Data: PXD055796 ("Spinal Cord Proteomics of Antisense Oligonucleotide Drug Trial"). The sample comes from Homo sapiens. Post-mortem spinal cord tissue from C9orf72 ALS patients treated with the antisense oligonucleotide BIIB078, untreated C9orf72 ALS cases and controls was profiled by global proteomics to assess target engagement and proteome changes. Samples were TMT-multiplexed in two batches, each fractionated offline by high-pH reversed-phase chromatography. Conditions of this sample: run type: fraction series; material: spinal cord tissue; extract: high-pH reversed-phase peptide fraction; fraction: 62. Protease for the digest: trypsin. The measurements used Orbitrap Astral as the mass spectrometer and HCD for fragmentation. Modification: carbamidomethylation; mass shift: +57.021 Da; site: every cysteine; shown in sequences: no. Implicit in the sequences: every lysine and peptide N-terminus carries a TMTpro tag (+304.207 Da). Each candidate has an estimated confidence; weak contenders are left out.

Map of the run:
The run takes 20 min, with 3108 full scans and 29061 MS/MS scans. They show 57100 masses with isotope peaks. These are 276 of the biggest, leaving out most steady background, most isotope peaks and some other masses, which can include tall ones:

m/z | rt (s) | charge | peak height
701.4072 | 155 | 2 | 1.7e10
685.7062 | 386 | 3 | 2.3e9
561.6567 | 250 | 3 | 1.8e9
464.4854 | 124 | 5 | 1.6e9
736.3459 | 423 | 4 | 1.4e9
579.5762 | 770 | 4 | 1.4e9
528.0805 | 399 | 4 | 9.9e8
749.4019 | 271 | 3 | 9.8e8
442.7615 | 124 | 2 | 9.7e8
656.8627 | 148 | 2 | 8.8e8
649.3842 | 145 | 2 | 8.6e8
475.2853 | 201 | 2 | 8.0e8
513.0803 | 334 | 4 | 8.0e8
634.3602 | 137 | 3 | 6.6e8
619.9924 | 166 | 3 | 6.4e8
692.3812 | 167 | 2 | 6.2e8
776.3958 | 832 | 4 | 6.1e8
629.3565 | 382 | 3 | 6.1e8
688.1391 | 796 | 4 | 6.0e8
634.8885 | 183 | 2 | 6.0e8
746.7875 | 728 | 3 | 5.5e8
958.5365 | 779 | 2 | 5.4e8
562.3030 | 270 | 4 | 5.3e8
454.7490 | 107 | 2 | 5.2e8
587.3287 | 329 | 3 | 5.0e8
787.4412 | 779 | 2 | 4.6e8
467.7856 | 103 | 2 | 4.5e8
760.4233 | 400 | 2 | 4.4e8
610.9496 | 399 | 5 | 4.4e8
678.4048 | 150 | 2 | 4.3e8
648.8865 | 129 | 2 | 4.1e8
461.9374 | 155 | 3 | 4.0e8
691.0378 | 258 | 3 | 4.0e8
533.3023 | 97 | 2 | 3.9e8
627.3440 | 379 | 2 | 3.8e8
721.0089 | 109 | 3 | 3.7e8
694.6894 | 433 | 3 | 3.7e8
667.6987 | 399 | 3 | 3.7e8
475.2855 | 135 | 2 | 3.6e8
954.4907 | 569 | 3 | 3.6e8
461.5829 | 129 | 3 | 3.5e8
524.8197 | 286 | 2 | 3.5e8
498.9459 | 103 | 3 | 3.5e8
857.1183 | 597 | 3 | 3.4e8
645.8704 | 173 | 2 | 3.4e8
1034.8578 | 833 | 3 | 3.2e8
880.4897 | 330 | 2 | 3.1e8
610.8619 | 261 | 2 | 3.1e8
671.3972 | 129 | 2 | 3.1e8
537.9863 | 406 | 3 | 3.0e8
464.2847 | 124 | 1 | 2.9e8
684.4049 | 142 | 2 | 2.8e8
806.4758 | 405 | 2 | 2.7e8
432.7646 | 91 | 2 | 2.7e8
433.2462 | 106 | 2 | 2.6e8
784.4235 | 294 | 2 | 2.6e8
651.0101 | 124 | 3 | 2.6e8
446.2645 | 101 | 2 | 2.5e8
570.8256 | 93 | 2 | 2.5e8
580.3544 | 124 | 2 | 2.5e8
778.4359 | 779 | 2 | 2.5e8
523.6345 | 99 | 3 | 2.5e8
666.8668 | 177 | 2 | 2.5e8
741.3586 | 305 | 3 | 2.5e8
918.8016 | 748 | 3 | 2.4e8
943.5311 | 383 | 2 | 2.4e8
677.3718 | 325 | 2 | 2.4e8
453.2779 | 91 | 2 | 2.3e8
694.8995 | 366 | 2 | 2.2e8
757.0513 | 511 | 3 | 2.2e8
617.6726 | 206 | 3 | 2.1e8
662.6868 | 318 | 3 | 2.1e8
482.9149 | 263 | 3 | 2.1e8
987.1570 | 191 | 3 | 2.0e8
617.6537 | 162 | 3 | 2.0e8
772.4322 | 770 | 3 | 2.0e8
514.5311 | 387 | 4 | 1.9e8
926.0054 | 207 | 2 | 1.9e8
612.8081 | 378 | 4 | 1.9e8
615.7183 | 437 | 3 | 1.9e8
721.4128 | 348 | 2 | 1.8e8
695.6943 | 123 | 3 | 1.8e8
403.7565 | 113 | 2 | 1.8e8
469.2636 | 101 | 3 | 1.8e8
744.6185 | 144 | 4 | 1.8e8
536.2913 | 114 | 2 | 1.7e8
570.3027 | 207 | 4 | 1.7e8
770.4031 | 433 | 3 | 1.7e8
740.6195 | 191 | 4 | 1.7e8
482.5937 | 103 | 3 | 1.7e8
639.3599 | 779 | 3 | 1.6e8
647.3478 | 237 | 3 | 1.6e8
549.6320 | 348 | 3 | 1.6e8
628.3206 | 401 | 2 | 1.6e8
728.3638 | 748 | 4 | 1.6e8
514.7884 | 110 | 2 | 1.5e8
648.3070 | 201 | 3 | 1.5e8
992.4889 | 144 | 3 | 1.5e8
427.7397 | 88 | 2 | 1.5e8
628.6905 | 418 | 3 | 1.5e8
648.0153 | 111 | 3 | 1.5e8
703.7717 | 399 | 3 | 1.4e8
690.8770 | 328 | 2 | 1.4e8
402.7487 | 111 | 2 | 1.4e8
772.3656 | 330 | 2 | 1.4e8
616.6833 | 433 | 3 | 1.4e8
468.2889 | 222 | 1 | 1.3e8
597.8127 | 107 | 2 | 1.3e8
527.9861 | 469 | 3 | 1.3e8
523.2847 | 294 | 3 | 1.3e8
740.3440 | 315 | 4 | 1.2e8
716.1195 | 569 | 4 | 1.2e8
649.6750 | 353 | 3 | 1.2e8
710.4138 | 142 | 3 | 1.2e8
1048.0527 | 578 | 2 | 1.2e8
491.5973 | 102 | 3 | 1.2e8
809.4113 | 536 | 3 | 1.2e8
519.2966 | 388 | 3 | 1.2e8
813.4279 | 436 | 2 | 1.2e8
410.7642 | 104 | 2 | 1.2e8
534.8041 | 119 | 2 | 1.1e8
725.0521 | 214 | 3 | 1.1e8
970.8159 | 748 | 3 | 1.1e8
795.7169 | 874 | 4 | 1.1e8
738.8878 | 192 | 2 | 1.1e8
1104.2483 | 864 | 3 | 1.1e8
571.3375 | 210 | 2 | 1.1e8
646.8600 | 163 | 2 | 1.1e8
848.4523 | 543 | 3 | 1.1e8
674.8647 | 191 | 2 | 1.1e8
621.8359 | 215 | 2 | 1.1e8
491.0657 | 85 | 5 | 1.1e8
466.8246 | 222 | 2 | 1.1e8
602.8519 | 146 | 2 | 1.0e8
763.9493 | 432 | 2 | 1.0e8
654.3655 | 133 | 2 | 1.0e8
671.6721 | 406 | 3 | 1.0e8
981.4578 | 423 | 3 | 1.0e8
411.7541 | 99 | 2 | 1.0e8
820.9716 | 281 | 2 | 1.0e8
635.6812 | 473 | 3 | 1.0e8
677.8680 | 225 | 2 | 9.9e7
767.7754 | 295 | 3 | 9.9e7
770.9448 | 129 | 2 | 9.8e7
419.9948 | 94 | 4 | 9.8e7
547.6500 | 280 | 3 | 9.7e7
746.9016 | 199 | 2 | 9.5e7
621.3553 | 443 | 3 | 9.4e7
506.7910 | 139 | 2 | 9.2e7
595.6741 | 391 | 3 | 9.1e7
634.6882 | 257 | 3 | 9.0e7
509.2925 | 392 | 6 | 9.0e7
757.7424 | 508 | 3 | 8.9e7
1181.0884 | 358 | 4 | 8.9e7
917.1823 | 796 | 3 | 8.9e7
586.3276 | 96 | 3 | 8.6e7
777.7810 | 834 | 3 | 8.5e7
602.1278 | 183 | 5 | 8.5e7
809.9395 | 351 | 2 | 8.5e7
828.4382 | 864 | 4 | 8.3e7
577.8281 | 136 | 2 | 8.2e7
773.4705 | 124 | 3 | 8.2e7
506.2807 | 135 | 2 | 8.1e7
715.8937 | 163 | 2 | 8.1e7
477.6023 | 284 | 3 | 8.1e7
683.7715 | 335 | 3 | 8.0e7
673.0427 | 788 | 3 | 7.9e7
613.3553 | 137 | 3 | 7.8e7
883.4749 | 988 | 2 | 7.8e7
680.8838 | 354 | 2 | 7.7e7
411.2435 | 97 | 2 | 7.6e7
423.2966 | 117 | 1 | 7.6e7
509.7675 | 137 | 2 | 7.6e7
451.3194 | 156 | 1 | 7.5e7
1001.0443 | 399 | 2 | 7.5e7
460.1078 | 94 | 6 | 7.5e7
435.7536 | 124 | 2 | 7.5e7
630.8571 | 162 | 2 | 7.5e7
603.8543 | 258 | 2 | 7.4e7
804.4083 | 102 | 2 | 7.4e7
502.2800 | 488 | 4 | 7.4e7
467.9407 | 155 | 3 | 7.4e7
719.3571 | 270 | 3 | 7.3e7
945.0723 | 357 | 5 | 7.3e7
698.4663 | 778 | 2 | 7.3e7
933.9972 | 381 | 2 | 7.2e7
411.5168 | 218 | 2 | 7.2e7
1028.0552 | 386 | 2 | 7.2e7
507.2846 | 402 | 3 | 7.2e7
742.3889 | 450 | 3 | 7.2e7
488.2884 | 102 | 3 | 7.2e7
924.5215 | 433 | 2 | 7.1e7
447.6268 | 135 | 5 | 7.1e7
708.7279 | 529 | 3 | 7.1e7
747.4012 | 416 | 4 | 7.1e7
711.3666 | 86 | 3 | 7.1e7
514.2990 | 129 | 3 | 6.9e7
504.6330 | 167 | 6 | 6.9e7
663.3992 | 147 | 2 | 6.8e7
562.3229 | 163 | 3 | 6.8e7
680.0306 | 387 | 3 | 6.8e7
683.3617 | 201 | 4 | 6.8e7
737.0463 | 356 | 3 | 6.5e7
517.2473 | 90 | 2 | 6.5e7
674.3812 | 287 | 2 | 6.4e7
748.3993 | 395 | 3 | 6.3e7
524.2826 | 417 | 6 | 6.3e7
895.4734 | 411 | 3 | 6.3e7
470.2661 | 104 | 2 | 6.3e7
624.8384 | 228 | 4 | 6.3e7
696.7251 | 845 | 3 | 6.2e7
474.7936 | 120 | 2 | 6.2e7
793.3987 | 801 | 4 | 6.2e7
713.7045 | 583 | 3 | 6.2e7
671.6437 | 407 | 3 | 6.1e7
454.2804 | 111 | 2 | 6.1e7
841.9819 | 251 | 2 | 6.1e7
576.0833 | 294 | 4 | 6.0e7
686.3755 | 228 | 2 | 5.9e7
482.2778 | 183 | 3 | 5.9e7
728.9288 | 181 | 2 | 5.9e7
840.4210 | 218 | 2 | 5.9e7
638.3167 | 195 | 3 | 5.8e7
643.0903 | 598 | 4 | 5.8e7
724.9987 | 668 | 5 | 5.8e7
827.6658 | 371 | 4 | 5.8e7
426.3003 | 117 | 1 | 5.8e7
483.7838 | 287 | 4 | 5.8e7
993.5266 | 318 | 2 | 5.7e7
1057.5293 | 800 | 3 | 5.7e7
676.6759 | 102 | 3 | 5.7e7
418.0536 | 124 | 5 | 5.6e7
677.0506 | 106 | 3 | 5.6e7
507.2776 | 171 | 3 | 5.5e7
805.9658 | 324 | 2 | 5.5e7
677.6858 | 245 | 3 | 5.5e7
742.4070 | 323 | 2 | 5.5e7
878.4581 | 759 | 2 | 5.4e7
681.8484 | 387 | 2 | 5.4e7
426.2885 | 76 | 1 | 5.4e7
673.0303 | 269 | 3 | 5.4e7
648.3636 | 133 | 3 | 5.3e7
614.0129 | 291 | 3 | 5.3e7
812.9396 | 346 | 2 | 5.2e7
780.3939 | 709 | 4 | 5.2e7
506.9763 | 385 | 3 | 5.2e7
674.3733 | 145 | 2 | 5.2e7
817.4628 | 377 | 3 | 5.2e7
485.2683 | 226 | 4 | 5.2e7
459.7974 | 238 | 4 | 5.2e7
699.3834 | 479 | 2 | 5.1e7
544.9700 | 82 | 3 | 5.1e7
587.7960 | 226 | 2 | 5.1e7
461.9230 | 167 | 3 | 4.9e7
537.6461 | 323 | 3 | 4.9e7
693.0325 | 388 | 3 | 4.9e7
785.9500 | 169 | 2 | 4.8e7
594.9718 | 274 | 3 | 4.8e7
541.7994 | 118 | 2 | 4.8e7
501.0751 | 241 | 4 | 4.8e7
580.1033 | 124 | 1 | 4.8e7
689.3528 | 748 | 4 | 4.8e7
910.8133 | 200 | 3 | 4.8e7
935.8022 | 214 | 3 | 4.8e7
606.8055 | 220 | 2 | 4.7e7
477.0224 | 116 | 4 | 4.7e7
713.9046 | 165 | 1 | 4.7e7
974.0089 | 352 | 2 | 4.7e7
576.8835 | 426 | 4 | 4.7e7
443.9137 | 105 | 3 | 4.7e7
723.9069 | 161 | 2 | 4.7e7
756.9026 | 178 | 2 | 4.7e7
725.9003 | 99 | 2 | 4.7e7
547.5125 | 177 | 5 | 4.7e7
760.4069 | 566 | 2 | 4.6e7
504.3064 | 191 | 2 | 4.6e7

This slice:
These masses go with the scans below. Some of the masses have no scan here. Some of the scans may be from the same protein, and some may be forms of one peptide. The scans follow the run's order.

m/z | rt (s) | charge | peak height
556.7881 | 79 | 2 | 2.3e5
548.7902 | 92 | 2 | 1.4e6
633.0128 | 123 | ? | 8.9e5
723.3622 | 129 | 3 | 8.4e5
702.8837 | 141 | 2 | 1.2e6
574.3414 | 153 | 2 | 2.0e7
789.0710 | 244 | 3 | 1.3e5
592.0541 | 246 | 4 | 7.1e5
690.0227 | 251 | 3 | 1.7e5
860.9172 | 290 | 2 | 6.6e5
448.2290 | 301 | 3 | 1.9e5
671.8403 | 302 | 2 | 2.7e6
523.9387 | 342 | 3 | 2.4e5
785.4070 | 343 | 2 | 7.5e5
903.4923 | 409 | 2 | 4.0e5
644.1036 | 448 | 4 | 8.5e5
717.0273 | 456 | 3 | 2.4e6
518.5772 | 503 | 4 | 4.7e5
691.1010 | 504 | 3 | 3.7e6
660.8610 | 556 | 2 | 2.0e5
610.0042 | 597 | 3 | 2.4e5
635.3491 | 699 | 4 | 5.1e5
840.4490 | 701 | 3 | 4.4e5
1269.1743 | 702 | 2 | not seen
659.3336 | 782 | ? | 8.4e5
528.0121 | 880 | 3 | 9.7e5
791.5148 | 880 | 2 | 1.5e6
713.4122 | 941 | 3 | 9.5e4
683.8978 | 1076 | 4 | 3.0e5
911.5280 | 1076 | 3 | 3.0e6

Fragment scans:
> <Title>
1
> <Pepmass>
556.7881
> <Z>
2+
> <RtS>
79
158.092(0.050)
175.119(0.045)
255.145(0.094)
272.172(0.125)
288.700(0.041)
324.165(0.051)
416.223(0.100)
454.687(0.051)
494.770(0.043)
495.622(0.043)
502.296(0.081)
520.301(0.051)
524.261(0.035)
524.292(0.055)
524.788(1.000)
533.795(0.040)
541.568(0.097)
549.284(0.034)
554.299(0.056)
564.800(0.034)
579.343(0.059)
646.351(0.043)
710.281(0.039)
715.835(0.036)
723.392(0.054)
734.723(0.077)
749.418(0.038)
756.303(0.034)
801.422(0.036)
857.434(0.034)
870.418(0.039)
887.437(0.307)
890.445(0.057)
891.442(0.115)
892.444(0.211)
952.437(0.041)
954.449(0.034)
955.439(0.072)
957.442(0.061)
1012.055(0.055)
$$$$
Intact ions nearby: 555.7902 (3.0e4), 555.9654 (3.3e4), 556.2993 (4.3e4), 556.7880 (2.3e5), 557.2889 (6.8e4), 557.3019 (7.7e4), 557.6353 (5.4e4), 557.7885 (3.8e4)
Interpretation: NTSM[Oxidation]SPR
Probability correct: 90%
From: Ubiquitin-conjugating enzyme E2 J1 (UBE2J1, Q9Y385)
Interpreted peaks: 175.119 y1+ +R | 272.172 y2+ +P | 520.301 b2+ +NT | 158.092 y1-NH3+ | 255.145 y2-NH3+ | 502.296 b2-H2O+ | 579.343 a3+ | 524.788 p-CH4SO++

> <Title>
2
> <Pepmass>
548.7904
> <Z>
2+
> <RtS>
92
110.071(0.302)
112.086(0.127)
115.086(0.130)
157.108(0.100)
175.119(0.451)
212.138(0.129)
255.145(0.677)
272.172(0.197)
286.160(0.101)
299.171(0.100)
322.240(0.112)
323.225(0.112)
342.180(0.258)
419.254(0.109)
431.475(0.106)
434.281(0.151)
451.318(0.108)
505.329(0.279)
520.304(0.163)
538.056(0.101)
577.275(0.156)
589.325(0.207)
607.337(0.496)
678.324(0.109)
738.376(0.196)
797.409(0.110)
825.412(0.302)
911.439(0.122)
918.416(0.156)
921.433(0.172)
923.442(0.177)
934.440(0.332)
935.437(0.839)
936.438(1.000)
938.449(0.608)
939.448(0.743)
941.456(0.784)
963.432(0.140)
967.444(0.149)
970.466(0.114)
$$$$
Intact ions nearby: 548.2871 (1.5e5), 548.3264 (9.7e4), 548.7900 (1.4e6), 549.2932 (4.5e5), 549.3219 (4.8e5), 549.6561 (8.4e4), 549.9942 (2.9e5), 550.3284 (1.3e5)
Relative to scan 1, this peptide measures about 16.00 Da lighter. The peaks in common include that scan's b2+, y1+ and y2+.
Interpretation: NTSMSPR
Probability correct: 99%
From: Ubiquitin-conjugating enzyme E2 J1 (UBE2J1, Q9Y385)
Interpreted peaks: 175.119 y1+ +R | 272.172 y2+ +P | 577.275 y5+ +SMS | 678.324 y6+ +T | 419.254 b1+ +N | 520.304 b2+ +T | 607.337 b3+ +S | 738.376 b4+ +M | 825.412 b5+ +S | 157.108 y1-H2O+ | 255.145 y2-NH3+ | 342.180 y3-NH3+ | 589.325 b3-H2O+ | 797.409 a5+ | 112.086 immonium R-NH3

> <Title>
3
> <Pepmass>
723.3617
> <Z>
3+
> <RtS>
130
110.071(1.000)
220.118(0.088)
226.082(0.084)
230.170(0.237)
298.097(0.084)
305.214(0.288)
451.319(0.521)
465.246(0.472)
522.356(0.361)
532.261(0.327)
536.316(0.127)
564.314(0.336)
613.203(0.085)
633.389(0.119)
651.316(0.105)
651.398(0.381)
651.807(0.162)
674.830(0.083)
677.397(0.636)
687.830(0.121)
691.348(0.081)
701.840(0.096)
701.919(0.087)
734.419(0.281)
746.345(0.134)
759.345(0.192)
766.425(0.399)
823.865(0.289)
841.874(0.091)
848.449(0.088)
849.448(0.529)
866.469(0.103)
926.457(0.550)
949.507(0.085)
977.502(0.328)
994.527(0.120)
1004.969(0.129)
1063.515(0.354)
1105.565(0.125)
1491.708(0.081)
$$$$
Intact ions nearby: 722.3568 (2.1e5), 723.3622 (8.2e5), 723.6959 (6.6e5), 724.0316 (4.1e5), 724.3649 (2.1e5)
Interpretation: CVLGDQQHCDEAK
Probability correct: 99%
From: Large ribosomal subunit protein uL1 (RPL10A, P62906)
Interpreted peaks: 451.319 y1+ +K | 522.356 y2+ +A | 651.398 y3+ +E | 766.425 y4+ +D | 926.457 y5+ +C | 1063.515 y6+ +H | 532.261 y6++ | 746.345 y10++ | 465.246 b1+ +C | 564.314 b2+ +V | 677.397 b3+ +L | 734.419 b4+ +G | 849.448 b5+ +D | 977.502 b6+ +Q | 1105.565 b7+ +Q | 759.345 b10++ +HCD | 823.865 b11++ +E | 633.389 y3-H2O+ | 651.316 y8-H2O++ | 651.807 y8-NH3++ | 536.316 a2+ | 949.507 a6+ | 298.097 int HC | 110.071 immonium H | 305.214 tag ion

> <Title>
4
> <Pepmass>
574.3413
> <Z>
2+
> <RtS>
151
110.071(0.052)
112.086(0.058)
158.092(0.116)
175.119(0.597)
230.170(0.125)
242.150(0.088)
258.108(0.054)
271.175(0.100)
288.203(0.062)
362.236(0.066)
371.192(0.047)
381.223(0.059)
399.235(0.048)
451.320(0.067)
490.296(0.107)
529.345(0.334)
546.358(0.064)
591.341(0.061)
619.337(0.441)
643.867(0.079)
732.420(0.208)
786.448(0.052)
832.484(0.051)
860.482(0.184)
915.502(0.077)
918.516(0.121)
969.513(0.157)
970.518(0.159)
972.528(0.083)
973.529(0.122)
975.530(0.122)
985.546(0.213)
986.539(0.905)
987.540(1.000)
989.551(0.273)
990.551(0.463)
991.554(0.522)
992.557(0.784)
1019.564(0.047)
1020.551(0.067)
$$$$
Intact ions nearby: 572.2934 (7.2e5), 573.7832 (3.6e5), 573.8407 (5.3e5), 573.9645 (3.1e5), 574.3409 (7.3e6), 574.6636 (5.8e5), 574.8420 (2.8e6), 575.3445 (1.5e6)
Interpretation: GQELGALR
Probability correct: 40%
Alternatives: ANELQLR, probability 40%; something unlisted, probability 20%
Interpreted peaks (first sequence): 175.119 y1+ +R | 288.203 y2+ +L | 529.345 y5+ +LGA | 786.448 y7+ +QE | 362.236 b1+ +G | 490.296 b2+ +Q | 619.337 b3+ +E | 732.420 b4+ +L | 860.482 b6+ +GA | 158.092 y1-NH3+ | 271.175 y2-NH3+ | 399.235 y4-NH3+ | 591.341 a3+ | 832.484 a6+ | 242.150 int LGA | 371.192 int QEL | 112.086 immonium R-NH3

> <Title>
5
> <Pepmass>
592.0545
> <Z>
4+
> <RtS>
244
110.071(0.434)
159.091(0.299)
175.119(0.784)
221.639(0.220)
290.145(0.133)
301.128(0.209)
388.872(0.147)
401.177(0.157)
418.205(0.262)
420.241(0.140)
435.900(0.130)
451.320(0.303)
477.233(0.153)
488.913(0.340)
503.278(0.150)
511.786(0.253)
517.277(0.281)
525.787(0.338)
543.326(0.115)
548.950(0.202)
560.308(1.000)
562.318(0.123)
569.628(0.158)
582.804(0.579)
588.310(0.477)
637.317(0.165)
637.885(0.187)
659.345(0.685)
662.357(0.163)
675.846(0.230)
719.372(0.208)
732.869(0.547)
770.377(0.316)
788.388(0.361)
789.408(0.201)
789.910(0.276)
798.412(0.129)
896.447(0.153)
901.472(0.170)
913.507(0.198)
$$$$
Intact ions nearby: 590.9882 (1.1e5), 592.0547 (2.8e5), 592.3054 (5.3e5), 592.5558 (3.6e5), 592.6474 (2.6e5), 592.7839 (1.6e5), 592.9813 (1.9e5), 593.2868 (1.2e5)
Interpretation: HTLEQHNWNIEAAVQDR
Probability correct: 99%
From: FAS-associated factor 2 (FAF2, Q96CS3)
Interpreted peaks: 175.119 y1+ +R | 290.145 y2+ +D | 418.205 y3+ +Q | 517.277 y4+ +V | 588.310 y5+ +A | 659.345 y6+ +A | 788.388 y7+ +E | 901.472 y8+ +I | 221.639 b1++ +H | 543.326 b2+ +T | 913.507 b5+ +LEQ | 525.787 b6++ +H | 582.804 b7++ +N | 388.872 b7+++ | 675.846 b8++ +W | 732.869 b9++ +N | 488.913 b9+++ | 789.408 b10++ +I | 569.628 b11+++ +E | 401.177 y3-NH3+ | 770.377 y7-H2O+ | 301.128 int NW | 110.071 immonium H | 159.091 immonium W | 789.910 b10++ isotope

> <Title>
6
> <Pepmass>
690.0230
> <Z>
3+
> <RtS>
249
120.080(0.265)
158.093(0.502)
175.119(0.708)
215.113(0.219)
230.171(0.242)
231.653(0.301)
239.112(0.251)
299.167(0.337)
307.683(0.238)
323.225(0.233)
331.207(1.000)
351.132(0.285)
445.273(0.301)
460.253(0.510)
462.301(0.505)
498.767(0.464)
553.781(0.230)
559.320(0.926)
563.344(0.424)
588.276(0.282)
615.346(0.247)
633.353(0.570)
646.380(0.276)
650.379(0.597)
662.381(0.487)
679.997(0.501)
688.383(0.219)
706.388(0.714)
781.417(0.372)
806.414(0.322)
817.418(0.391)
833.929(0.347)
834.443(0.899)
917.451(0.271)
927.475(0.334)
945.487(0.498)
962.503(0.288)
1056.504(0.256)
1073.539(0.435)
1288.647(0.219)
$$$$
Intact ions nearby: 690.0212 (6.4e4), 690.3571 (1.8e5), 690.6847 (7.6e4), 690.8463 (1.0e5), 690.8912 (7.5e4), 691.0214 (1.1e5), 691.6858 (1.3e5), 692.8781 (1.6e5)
Interpretation: RTSMGGTQ[Ammonia-loss]QQFVEGVR
Probability correct: 70%
Alternatives: something unlisted, probability 30%
From: Catenin beta-1 (CTNNB1, P35222), if the peptide is right
Interpreted peaks: 175.119 y1+ +R | 331.207 y3+ +GV | 460.253 y4+ +E | 559.320 y5+ +V | 706.388 y6+ +F | 834.443 y7+ +Q | 962.503 y8+ +Q | 1073.539 y9+ +Q[Ammonia-loss] | 1288.647 y12+ +GGT | 553.781 b8++ | 158.093 y1-NH3+ | 688.383 y6-H2O+ | 817.418 y7-NH3+ | 945.487 y8-NH3+ | 1056.504 y9-NH3+ | 120.080 immonium F

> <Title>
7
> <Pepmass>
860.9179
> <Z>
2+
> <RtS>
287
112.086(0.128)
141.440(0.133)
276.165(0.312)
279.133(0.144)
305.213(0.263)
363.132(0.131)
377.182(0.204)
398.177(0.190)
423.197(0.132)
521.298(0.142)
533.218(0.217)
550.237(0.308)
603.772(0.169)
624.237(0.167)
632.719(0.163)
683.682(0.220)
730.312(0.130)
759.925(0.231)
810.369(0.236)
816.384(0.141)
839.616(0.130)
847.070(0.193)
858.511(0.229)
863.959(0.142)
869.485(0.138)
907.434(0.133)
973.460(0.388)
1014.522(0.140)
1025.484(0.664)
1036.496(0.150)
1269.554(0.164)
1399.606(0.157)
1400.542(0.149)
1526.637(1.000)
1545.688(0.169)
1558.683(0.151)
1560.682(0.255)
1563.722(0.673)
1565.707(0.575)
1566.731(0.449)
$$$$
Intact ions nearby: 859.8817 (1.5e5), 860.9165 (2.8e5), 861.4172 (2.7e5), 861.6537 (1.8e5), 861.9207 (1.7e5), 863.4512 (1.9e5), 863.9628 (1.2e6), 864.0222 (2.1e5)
Interpretation: FEDGGYVVCNTR
Probability correct: 90%
From: Galectin-9B (LGALS9B, Q3B8N2) (or a close relative)
Interpreted peaks: 276.165 y2+ +TR | 550.237 y4+ +CN | 1025.484 y9+ | 1269.554 y11+ +ED | 973.460 b6+ | 533.218 y4-NH3+ | 377.182 int GGYV | 112.086 immonium R-NH3 | 305.213 tag ion

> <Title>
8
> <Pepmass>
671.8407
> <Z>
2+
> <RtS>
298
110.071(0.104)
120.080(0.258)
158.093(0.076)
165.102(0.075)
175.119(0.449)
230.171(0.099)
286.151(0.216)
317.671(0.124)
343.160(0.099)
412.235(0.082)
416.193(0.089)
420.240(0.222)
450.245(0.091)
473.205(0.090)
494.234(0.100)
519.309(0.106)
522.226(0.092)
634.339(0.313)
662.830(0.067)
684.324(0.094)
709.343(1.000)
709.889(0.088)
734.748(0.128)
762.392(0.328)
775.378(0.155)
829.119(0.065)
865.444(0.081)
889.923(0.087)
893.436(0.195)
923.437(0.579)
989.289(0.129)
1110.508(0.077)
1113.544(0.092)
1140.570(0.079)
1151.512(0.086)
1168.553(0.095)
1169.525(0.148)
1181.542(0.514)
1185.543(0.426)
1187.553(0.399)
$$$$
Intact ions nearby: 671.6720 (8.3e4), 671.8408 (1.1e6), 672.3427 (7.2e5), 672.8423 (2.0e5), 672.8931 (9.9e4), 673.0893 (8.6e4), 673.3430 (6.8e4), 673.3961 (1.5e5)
Interpretation: DVDQMFQR
Probability correct: 99%
From: Guanylate-binding protein 2 (GBP2, P32456)
Interpreted peaks: 175.119 y1+ +R | 450.245 y3+ +FQ | 709.343 y5+ +QM | 923.437 y7+ +VD | 420.240 b1+ +D | 519.309 b2+ +V | 634.339 b3+ +D | 762.392 b4+ +Q | 893.436 b5+ +M | 1168.553 b7+ +FQ | 158.093 y1-NH3+ | 286.151 y2-NH3+ | 865.444 a5+ | 1140.570 a7+ | 662.830 p-H2O++ | 343.160 int VDQ | 120.080 immonium F

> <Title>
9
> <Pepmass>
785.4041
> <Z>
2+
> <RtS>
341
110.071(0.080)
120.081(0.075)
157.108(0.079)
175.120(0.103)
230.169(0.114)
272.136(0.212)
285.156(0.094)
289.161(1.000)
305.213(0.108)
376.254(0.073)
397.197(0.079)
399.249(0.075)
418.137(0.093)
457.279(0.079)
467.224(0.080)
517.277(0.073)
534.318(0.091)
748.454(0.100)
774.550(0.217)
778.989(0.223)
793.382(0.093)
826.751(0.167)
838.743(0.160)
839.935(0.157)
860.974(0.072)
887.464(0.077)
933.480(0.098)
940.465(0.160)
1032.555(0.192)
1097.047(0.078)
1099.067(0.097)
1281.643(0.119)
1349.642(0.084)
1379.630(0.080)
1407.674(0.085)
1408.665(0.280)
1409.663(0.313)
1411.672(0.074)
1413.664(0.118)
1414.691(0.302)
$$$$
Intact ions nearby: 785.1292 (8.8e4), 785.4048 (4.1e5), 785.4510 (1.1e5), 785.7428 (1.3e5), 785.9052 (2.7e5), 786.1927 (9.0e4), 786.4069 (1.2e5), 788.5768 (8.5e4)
Interpretation: ACEQFLLDNR
Probability correct: 99%
From: Isoform 2 of Acyl-coenzyme A thioesterase 11 (ACOT11, Q8WXI4-2)
Interpreted peaks: 175.120 y1+ +R | 289.161 y2+ +N | 517.277 y4+ +LD | 376.254 b1+ +A | 793.382 b4+ +CEQ | 940.465 b5+ +F | 1281.643 b8+ +LLD | 157.108 y1-H2O+ | 272.136 y2-NH3+ | 887.464 y7-H2O+ | 120.081 immonium F

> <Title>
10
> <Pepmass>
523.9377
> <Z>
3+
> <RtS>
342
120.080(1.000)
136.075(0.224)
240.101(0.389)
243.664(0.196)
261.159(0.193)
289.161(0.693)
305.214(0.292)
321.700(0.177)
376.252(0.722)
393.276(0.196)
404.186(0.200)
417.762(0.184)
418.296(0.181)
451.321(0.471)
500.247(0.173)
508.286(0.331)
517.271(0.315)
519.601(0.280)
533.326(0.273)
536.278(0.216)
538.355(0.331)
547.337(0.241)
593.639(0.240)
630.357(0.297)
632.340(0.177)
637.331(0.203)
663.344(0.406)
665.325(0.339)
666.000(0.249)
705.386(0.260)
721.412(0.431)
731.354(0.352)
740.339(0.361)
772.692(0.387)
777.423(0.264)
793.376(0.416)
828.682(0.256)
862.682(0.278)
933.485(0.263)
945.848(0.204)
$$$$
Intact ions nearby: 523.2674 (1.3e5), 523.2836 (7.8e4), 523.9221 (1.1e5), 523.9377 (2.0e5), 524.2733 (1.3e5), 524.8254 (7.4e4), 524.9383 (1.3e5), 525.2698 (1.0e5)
Same neutral mass as scan 9, at another charge and at about the same time. The peaks in common include that scan's b1+, b4+, y2+ and y4+.
Interpretation: ACEQFLLDNR
Probability correct: 99%
From: Isoform 2 of Acyl-coenzyme A thioesterase 11 (ACOT11, Q8WXI4-2)
Interpreted peaks: 289.161 y2+ +NR | 404.186 y3+ +D | 517.271 y4+ +L | 630.357 y5+ +L | 777.423 y6+ +F | 376.252 b1+ +A | 536.278 b2+ +C | 665.325 b3+ +E | 793.376 b4+ +Q | 500.247 y4-NH3+ | 508.286 a2+ | 637.331 a3+ | 261.159 int FL | 120.080 immonium F | 305.214 tag ion

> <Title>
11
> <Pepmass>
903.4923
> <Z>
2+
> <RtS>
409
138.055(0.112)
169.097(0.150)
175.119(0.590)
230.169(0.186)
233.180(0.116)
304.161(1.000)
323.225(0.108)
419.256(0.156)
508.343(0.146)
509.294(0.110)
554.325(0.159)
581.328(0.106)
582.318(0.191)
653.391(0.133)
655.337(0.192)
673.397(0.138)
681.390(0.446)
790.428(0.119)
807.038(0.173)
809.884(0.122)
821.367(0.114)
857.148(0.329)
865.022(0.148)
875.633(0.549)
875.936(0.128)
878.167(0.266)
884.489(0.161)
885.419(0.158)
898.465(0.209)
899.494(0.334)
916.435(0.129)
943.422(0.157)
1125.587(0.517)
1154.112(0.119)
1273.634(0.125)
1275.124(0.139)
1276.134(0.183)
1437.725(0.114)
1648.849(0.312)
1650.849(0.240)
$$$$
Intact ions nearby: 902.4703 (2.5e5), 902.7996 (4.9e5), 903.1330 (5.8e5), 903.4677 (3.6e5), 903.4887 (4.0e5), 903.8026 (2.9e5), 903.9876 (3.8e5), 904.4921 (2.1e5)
Interpretation: NYVPEPENSALLR
Probability correct: 99%
From: 26S proteasome non-ATPase regulatory subunit 2 (PSMD2, Q13200)
Interpreted peaks: 175.119 y1+ +R | 673.397 y6+ | 899.494 y8+ +PE | 1125.587 y10+ +PE | 419.256 b1+ +N | 582.318 b2+ +Y | 681.390 b3+ +V | 554.325 a2+ | 653.391 a3+

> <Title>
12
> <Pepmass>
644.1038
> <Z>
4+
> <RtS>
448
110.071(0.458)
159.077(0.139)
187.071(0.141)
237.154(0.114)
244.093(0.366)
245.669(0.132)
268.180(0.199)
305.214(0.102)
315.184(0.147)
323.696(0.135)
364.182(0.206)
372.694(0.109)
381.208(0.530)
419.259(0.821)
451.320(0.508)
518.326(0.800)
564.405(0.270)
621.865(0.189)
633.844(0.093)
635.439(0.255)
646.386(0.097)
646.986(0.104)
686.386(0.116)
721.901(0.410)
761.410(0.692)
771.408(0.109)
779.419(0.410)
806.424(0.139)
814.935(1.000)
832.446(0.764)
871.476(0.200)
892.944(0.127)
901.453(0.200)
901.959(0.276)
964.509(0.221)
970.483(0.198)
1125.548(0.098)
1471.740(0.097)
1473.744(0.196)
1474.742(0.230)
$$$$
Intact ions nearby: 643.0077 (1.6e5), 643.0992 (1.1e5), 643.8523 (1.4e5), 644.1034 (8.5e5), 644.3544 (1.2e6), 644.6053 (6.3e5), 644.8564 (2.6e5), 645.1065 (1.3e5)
Interpretation: NVQDAIADAEQRGEHALK
Probability correct: 99%
From: Keratin, type II cytoskeletal 2 epidermal (KRT2, P35908) (or a close relative), a common contaminant
Interpreted peaks: 451.320 y1+ +K | 564.405 y2+ +L | 635.439 y3+ +A | 621.865 y8++ | 686.386 y9++ +E | 721.901 y10++ +A | 779.419 y11++ +D | 814.935 y12++ +A | 871.476 y13++ +I | 964.509 y15++ +DA | 419.259 b1+ +N | 518.326 b2+ +V | 646.386 b3+ +Q | 761.410 b4+ +D | 832.446 b5+ +A | 901.453 b14++ | 646.986 b15+++ +H | 806.424 y12-NH3++ | 892.944 b14-NH3++ | 159.077 int DA-CO | 187.071 int DA | 244.093 int QD | 110.071 immonium H | 305.214 tag ion | 901.959 b14++ isotope

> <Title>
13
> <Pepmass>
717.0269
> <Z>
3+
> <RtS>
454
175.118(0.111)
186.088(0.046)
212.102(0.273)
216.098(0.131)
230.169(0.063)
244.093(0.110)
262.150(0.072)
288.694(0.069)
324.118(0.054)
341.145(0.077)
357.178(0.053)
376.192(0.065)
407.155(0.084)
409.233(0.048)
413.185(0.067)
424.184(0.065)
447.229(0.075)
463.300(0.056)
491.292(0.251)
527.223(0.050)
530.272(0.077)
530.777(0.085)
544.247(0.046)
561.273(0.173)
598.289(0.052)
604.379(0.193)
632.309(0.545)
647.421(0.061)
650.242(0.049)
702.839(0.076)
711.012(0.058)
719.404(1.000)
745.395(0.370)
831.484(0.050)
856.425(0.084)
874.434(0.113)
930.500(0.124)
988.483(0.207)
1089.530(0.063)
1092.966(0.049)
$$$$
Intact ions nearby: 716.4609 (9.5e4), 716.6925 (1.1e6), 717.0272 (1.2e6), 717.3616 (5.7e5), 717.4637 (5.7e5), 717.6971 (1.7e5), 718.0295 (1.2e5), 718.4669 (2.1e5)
Interpretation: unknown

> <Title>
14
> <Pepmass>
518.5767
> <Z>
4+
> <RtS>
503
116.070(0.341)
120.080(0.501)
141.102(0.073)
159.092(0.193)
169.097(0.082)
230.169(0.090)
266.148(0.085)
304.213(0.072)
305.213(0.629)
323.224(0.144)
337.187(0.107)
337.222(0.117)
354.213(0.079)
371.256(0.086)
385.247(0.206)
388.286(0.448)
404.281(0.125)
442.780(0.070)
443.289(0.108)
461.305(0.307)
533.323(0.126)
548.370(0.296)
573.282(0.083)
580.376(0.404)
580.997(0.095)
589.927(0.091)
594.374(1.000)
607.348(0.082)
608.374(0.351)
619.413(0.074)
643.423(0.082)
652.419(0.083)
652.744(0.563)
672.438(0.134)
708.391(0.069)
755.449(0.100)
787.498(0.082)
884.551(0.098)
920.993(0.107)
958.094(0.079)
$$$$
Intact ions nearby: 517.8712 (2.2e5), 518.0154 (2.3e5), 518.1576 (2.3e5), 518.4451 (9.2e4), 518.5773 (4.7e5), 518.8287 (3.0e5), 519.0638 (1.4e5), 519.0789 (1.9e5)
Interpretation: VGFFKPPAAKP
Probability correct: 99%
From: Protein FAM210B, mitochondrial (FAM210B, Q96KR6)
Interpreted peaks: 116.070 y1+ +P | 548.370 y2+ +K | 619.413 y3+ +A | 787.498 y5+ +PA | 884.551 y6+ +P | 442.780 y6++ | 404.281 b1+ +V | 461.305 b2+ +G | 608.374 b3+ +F | 755.449 b4+ +F | 594.374 b5++ +K | 652.744 b10+++ | 672.438 y4-H2O+ | 443.289 b2-H2O+ | 580.376 a3+ | 141.102 int PA-CO | 169.097 int PA | 266.148 int PPA | 337.187 int PPAA | 120.080 immonium F | 305.213 tag ion

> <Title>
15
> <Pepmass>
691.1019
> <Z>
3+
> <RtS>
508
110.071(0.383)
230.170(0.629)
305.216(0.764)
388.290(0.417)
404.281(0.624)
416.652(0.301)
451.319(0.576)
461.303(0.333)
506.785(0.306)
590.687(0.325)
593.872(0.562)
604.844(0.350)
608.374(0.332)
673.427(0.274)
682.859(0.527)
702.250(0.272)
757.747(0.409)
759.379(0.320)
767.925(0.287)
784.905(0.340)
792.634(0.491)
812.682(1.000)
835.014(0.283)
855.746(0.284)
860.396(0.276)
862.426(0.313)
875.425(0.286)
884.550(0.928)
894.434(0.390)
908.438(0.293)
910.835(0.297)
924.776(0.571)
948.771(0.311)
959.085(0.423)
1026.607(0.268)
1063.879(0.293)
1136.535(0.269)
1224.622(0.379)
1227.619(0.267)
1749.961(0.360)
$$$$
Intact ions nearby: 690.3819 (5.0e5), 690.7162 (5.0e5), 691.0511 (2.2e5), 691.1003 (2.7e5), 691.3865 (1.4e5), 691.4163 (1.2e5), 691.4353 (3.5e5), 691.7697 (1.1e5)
Same neutral mass as scan 14, in a different charge state and at about the same time. The peaks in common include scan 14's b1+, b2+, b3+ and y6+.
Interpretation: VGFFKPPAAKP
Probability correct: 90%
From: Protein FAM210B, mitochondrial (FAM210B, Q96KR6)
Interpreted peaks: 884.550 y6+ | 404.281 b1+ +V | 461.303 b2+ +G | 608.374 b3+ +F | 673.427 y4-NH3+ | 305.216 tag ion

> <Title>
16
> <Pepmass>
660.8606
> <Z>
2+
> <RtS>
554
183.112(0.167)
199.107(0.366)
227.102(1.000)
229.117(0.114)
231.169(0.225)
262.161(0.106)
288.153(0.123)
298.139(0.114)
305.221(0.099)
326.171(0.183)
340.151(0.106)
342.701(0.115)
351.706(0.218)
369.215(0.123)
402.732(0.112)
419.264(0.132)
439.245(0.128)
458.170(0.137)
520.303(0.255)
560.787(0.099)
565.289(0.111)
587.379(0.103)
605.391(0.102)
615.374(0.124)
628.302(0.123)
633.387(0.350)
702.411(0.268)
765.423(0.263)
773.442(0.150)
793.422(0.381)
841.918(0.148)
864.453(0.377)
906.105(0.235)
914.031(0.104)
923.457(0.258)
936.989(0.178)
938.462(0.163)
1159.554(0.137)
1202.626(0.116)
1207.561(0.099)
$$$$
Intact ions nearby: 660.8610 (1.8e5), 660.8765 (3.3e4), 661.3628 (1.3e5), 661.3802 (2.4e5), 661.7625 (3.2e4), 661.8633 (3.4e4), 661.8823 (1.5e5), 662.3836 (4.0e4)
Interpretation: NTLCAPEVI
Probability correct: 99%
From: FAS-associated factor 2 (FAF2, Q96CS3)
Interpreted peaks: 231.169 y2+ +VI | 520.303 b2+ +NT | 633.387 b3+ +L | 793.422 b4+ +C | 864.453 b5+ +A | 615.374 b3-H2O+ | 605.391 a3+ | 765.423 a4+ | 298.139 int APE | 326.171 int PEV | 458.170 int CAPE

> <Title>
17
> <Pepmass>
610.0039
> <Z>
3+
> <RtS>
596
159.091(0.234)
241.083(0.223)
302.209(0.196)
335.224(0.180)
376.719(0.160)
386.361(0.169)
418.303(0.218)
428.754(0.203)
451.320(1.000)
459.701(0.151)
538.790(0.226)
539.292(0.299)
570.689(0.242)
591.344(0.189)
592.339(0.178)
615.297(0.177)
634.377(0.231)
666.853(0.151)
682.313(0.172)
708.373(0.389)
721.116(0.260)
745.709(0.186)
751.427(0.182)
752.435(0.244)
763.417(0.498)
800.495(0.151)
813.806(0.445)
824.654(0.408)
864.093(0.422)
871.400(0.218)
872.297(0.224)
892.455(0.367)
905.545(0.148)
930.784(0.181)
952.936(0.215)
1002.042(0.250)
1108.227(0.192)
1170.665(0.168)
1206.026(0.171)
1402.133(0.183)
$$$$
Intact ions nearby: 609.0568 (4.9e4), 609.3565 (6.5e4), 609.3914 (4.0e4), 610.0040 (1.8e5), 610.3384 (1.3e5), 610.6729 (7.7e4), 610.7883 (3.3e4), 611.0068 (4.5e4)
Interpretation: LTDEELADWK
Probability correct: 99%
From: Signal transducer and activator of transcription 3 (STAT3, P40763)
Interpreted peaks: 451.320 y1+ +K | 752.435 y3+ +DW | 376.719 y3++ | 418.303 b1+ +L | 634.377 b3+ +TD | 763.417 b4+ +E | 892.455 b5+ +E | 159.091 immonium W

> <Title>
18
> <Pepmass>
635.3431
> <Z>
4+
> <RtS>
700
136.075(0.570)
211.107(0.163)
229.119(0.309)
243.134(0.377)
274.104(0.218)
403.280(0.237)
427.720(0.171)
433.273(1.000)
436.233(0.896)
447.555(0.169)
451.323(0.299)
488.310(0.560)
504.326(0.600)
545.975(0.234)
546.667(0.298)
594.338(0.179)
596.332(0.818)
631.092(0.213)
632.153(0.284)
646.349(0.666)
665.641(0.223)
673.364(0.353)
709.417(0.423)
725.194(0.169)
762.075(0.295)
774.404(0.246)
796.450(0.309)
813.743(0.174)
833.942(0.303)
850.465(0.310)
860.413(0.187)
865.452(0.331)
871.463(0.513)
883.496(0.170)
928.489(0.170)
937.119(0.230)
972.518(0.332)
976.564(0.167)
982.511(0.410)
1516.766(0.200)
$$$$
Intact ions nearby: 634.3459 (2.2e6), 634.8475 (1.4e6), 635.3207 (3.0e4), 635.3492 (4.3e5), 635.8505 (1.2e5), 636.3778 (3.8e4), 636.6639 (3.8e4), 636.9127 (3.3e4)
Interpretation: QYLSGELEVELTPQGTLAER selected as M+1
Probability correct: 90%
From: Succinyl-CoA:3-ketoacid coenzyme A transferase 1, mitochondrial (OXCT1, P55809)
Interpreted peaks: 646.349 y6+ | 774.404 y7+ +Q | 871.463 y8+ +P | 436.233 y8++ | 972.518 y9+ +T | 433.273 b1+ +Q | 596.332 b2+ +Y | 709.417 b3+ +L | 796.450 b4+ +S | 982.511 b6+ +GE | 427.720 y8-NH3++ | 833.942 y15-H2O++ | 211.107 int EV-H2O | 229.119 int EV | 243.134 int EL | 274.104 int SGE | 136.075 immonium Y

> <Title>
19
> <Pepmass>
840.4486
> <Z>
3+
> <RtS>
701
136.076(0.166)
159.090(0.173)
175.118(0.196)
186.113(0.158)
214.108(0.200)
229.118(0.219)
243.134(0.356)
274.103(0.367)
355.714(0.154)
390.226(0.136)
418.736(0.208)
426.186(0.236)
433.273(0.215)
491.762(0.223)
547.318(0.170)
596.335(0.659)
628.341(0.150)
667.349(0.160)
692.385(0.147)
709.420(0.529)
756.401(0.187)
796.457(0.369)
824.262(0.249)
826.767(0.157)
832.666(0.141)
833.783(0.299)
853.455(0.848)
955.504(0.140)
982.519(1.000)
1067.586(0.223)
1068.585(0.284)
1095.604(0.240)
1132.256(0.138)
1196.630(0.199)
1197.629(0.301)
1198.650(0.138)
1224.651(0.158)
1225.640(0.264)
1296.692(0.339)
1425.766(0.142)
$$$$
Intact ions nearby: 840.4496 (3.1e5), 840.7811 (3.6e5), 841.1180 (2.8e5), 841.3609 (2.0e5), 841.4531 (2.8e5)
Interpretation: QYLSGELEVELTPQGT[Dehydrated]LAER
Probability correct: 60%
Alternatives: QYLSGELEVELTPQGTLAE[Dehydrated]R, probability 25%; something unlisted, probability 15%
From: Succinyl-CoA:3-ketoacid coenzyme A transferase 1, mitochondrial (OXCT1, P55809)
Interpreted peaks (first sequence): 175.118 y1+ +R | 628.341 y6+ | 756.401 y7+ +Q | 853.455 y8+ +P | 1067.586 y10+ +LT | 1196.630 y11+ +E | 433.273 b1+ +Q | 596.335 b2+ +Y | 709.420 b3+ +L | 796.457 b4+ +S | 982.519 b6+ +GE | 1095.604 b7+ +L | 1224.651 b8+ +E | 692.385 b3-NH3+ | 229.118 int EV | 243.134 int EL | 274.103 int SGE | 136.076 immonium Y | 1068.585 y10+ isotope

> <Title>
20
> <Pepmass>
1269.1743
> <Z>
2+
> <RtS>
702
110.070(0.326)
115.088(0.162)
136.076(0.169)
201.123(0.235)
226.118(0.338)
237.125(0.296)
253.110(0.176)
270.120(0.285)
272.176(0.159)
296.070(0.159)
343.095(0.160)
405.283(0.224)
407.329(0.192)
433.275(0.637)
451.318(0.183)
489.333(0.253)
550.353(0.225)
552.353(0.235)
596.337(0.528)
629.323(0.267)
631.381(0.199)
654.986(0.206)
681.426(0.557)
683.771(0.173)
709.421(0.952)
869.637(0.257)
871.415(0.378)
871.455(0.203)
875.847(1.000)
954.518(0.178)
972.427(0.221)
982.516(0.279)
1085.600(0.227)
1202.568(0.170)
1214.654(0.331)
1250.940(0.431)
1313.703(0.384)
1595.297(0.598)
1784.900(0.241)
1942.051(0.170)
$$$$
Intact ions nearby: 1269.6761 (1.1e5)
Interpretation: QYLSGELEVELTPQGTLAER
Probability correct: 90%
From: Succinyl-CoA:3-ketoacid coenzyme A transferase 1, mitochondrial (OXCT1, P55809)
Interpreted peaks: 871.455 y8+ | 1085.600 y10+ +LT | 1214.654 y11+ +E | 1313.703 y12+ +V | 1942.051 y18+ | 433.275 b1+ +Q | 596.337 b2+ +Y | 709.421 b3+ +L | 982.516 b6+ +SGE | 629.323 y6-NH3+ | 954.518 y9-H2O+ | 405.283 a1+ | 681.426 a3+ | 201.123 int LS | 226.118 int PQ | 136.076 immonium Y

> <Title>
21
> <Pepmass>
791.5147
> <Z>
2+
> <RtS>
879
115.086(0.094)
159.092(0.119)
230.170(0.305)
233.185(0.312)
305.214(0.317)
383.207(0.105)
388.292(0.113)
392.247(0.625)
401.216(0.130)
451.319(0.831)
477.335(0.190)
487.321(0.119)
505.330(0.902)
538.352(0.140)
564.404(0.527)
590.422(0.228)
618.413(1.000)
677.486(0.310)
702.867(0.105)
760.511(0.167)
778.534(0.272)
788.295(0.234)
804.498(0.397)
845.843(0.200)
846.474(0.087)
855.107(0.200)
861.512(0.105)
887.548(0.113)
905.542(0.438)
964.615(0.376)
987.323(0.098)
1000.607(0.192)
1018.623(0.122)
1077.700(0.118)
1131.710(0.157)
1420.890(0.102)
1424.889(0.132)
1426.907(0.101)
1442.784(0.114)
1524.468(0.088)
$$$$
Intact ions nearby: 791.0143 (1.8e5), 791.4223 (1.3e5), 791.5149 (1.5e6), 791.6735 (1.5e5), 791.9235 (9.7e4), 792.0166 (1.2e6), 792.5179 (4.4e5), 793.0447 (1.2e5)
Interpretation: SLIWTLLK
Probability correct: 99%
From: Oxysterol-binding protein-related protein 8 (OSBPL8, Q9BZF1)
Interpreted peaks: 451.319 y1+ +K | 564.404 y2+ +L | 677.486 y3+ +L | 778.534 y4+ +T | 964.615 y5+ +W | 1077.700 y6+ +I | 392.247 b1+ +S | 505.330 b2+ +L | 618.413 b3+ +I | 804.498 b4+ +W | 905.542 b5+ +T | 1018.623 b6+ +L | 1131.710 b7+ +L | 487.321 b2-H2O+ | 1000.607 b6-H2O+ | 477.335 a2+ | 590.422 a3+ | 383.207 int IWT-H2O | 401.216 int IWT | 159.092 immonium W | 305.214 tag ion

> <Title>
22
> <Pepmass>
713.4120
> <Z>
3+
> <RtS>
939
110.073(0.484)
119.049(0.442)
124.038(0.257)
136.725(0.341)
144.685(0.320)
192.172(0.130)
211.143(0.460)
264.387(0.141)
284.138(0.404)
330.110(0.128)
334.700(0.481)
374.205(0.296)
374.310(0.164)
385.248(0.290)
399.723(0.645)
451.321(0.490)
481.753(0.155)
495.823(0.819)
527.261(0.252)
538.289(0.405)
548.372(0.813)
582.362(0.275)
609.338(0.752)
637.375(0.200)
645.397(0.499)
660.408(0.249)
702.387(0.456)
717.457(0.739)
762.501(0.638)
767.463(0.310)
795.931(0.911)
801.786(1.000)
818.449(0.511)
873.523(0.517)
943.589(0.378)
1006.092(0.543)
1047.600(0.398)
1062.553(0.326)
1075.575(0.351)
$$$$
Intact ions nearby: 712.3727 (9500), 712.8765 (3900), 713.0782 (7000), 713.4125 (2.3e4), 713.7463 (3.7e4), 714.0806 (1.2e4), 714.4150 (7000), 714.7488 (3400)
Interpretation: SYFPYLMAVLTPK
Probability correct: 90%
From: Thiol S-methyltransferase TMT1B (TMT1B, Q6UX53)
Interpreted peaks: 451.321 y1+ +K | 548.372 y2+ +P | 762.501 y4+ +LT | 702.387 b3+ +SYF | 1075.575 b6+ +PYL

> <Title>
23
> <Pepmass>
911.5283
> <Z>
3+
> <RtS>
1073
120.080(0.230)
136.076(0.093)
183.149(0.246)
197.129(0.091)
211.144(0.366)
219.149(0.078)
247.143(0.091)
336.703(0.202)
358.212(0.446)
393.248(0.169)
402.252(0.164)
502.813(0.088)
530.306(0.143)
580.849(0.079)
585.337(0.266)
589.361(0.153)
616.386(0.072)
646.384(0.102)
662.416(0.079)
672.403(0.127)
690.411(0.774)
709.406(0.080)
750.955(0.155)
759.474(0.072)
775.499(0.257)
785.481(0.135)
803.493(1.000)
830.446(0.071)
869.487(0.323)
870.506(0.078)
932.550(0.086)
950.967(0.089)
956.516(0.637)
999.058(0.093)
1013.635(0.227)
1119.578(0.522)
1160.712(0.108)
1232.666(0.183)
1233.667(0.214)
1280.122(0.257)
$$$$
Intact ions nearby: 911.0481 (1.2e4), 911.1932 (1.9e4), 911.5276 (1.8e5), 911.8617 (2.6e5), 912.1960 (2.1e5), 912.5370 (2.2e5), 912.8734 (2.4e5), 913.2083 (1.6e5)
Interpretation: GLNTIPLFVQLLYSPIENIQR
Probability correct: 99%
From: Catenin beta-1 (CTNNB1, P35222)
Interpreted peaks: 530.306 y4+ | 869.487 y7+ +PIE | 956.516 y8+ +S | 1119.578 y9+ +Y | 1232.666 y10+ +L | 589.361 b3+ +GLN | 690.411 b4+ +T | 803.493 b5+ +I | 1013.635 b7+ +PL | 1160.712 b8+ +F | 672.403 b4-H2O+ | 785.481 b5-H2O+ | 662.416 a4+ | 775.499 a5+ | 183.149 int IP-CO | 211.144 int IP | 219.149 int FV-CO | 247.143 int FV | 358.212 int PLF | 585.337 int PLFVQ | 120.080 immonium F | 136.076 immonium Y | 1233.667 y10+ isotope

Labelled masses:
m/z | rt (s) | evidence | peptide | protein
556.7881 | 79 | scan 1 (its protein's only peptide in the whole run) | NTSM[Oxidation]SPR | UBE2J1 (rests on one peptide)
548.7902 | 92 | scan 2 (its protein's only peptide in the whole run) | NTSMSPR | UBE2J1 (rests on one peptide)
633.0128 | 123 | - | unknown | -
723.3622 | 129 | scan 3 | CVLGDQQHCDEAK | RPL10A
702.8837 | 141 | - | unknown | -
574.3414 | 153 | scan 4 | GQELGALR (only a guess) | -
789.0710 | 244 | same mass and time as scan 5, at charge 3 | HTLEQHNWNIEAAVQDR | FAF2
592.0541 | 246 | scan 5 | HTLEQHNWNIEAAVQDR | FAF2
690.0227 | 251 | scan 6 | RTSMGGTQ[Ammonia-loss]QQFVEGVR (uncertain) | CTNNB1, if the peptide is right
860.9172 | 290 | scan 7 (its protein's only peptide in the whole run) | FEDGGYVVCNTR | LGALS9B (or a close relative) (rests on one peptide)
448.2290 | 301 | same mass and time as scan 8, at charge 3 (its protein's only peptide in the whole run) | DVDQMFQR | GBP2 (rests on one peptide)
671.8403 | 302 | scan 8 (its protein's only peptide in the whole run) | DVDQMFQR | GBP2 (rests on one peptide)
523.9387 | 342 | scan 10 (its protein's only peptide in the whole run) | ACEQFLLDNR | ACOT11 (rests on one peptide)
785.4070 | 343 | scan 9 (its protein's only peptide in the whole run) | ACEQFLLDNR | ACOT11 (rests on one peptide)
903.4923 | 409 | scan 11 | NYVPEPENSALLR | PSMD2
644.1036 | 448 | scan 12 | NVQDAIADAEQRGEHALK | KRT2 (or a close relative), a contaminant
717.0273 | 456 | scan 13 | unknown | -
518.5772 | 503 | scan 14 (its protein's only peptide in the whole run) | VGFFKPPAAKP | FAM210B (rests on one peptide)
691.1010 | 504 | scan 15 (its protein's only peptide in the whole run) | VGFFKPPAAKP | FAM210B (rests on one peptide)
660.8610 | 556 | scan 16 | NTLCAPEVI | FAF2
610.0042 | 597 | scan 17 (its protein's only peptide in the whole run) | LTDEELADWK | STAT3 (rests on one peptide)
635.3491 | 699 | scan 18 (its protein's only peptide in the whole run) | QYLSGELEVELTPQGTLAER selected as M+1 | OXCT1 (rests on one peptide)
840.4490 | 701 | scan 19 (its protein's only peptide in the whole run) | QYLSGELEVELTPQGT[Dehydrated]LAER (site uncertain) | OXCT1 (rests on one peptide)
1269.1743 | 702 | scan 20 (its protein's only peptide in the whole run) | QYLSGELEVELTPQGTLAER | OXCT1 (rests on one peptide)
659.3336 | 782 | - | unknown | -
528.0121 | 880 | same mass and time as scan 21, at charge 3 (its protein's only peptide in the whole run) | SLIWTLLK | OSBPL8 (rests on one peptide)
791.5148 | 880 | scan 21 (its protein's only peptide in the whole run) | SLIWTLLK | OSBPL8 (rests on one peptide)
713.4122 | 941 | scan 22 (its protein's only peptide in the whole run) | SYFPYLMAVLTPK | TMT1B (rests on one peptide)
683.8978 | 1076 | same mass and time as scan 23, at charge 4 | GLNTIPLFVQLLYSPIENIQR | CTNNB1
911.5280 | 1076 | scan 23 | GLNTIPLFVQLLYSPIENIQR | CTNNB1

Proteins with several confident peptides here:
- Scans 5 and 16: 2 peptides of FAS-associated factor 2 (FAF2, Q96CS3). These scans cover residues 34-50 and 191-199 of its 445 residues.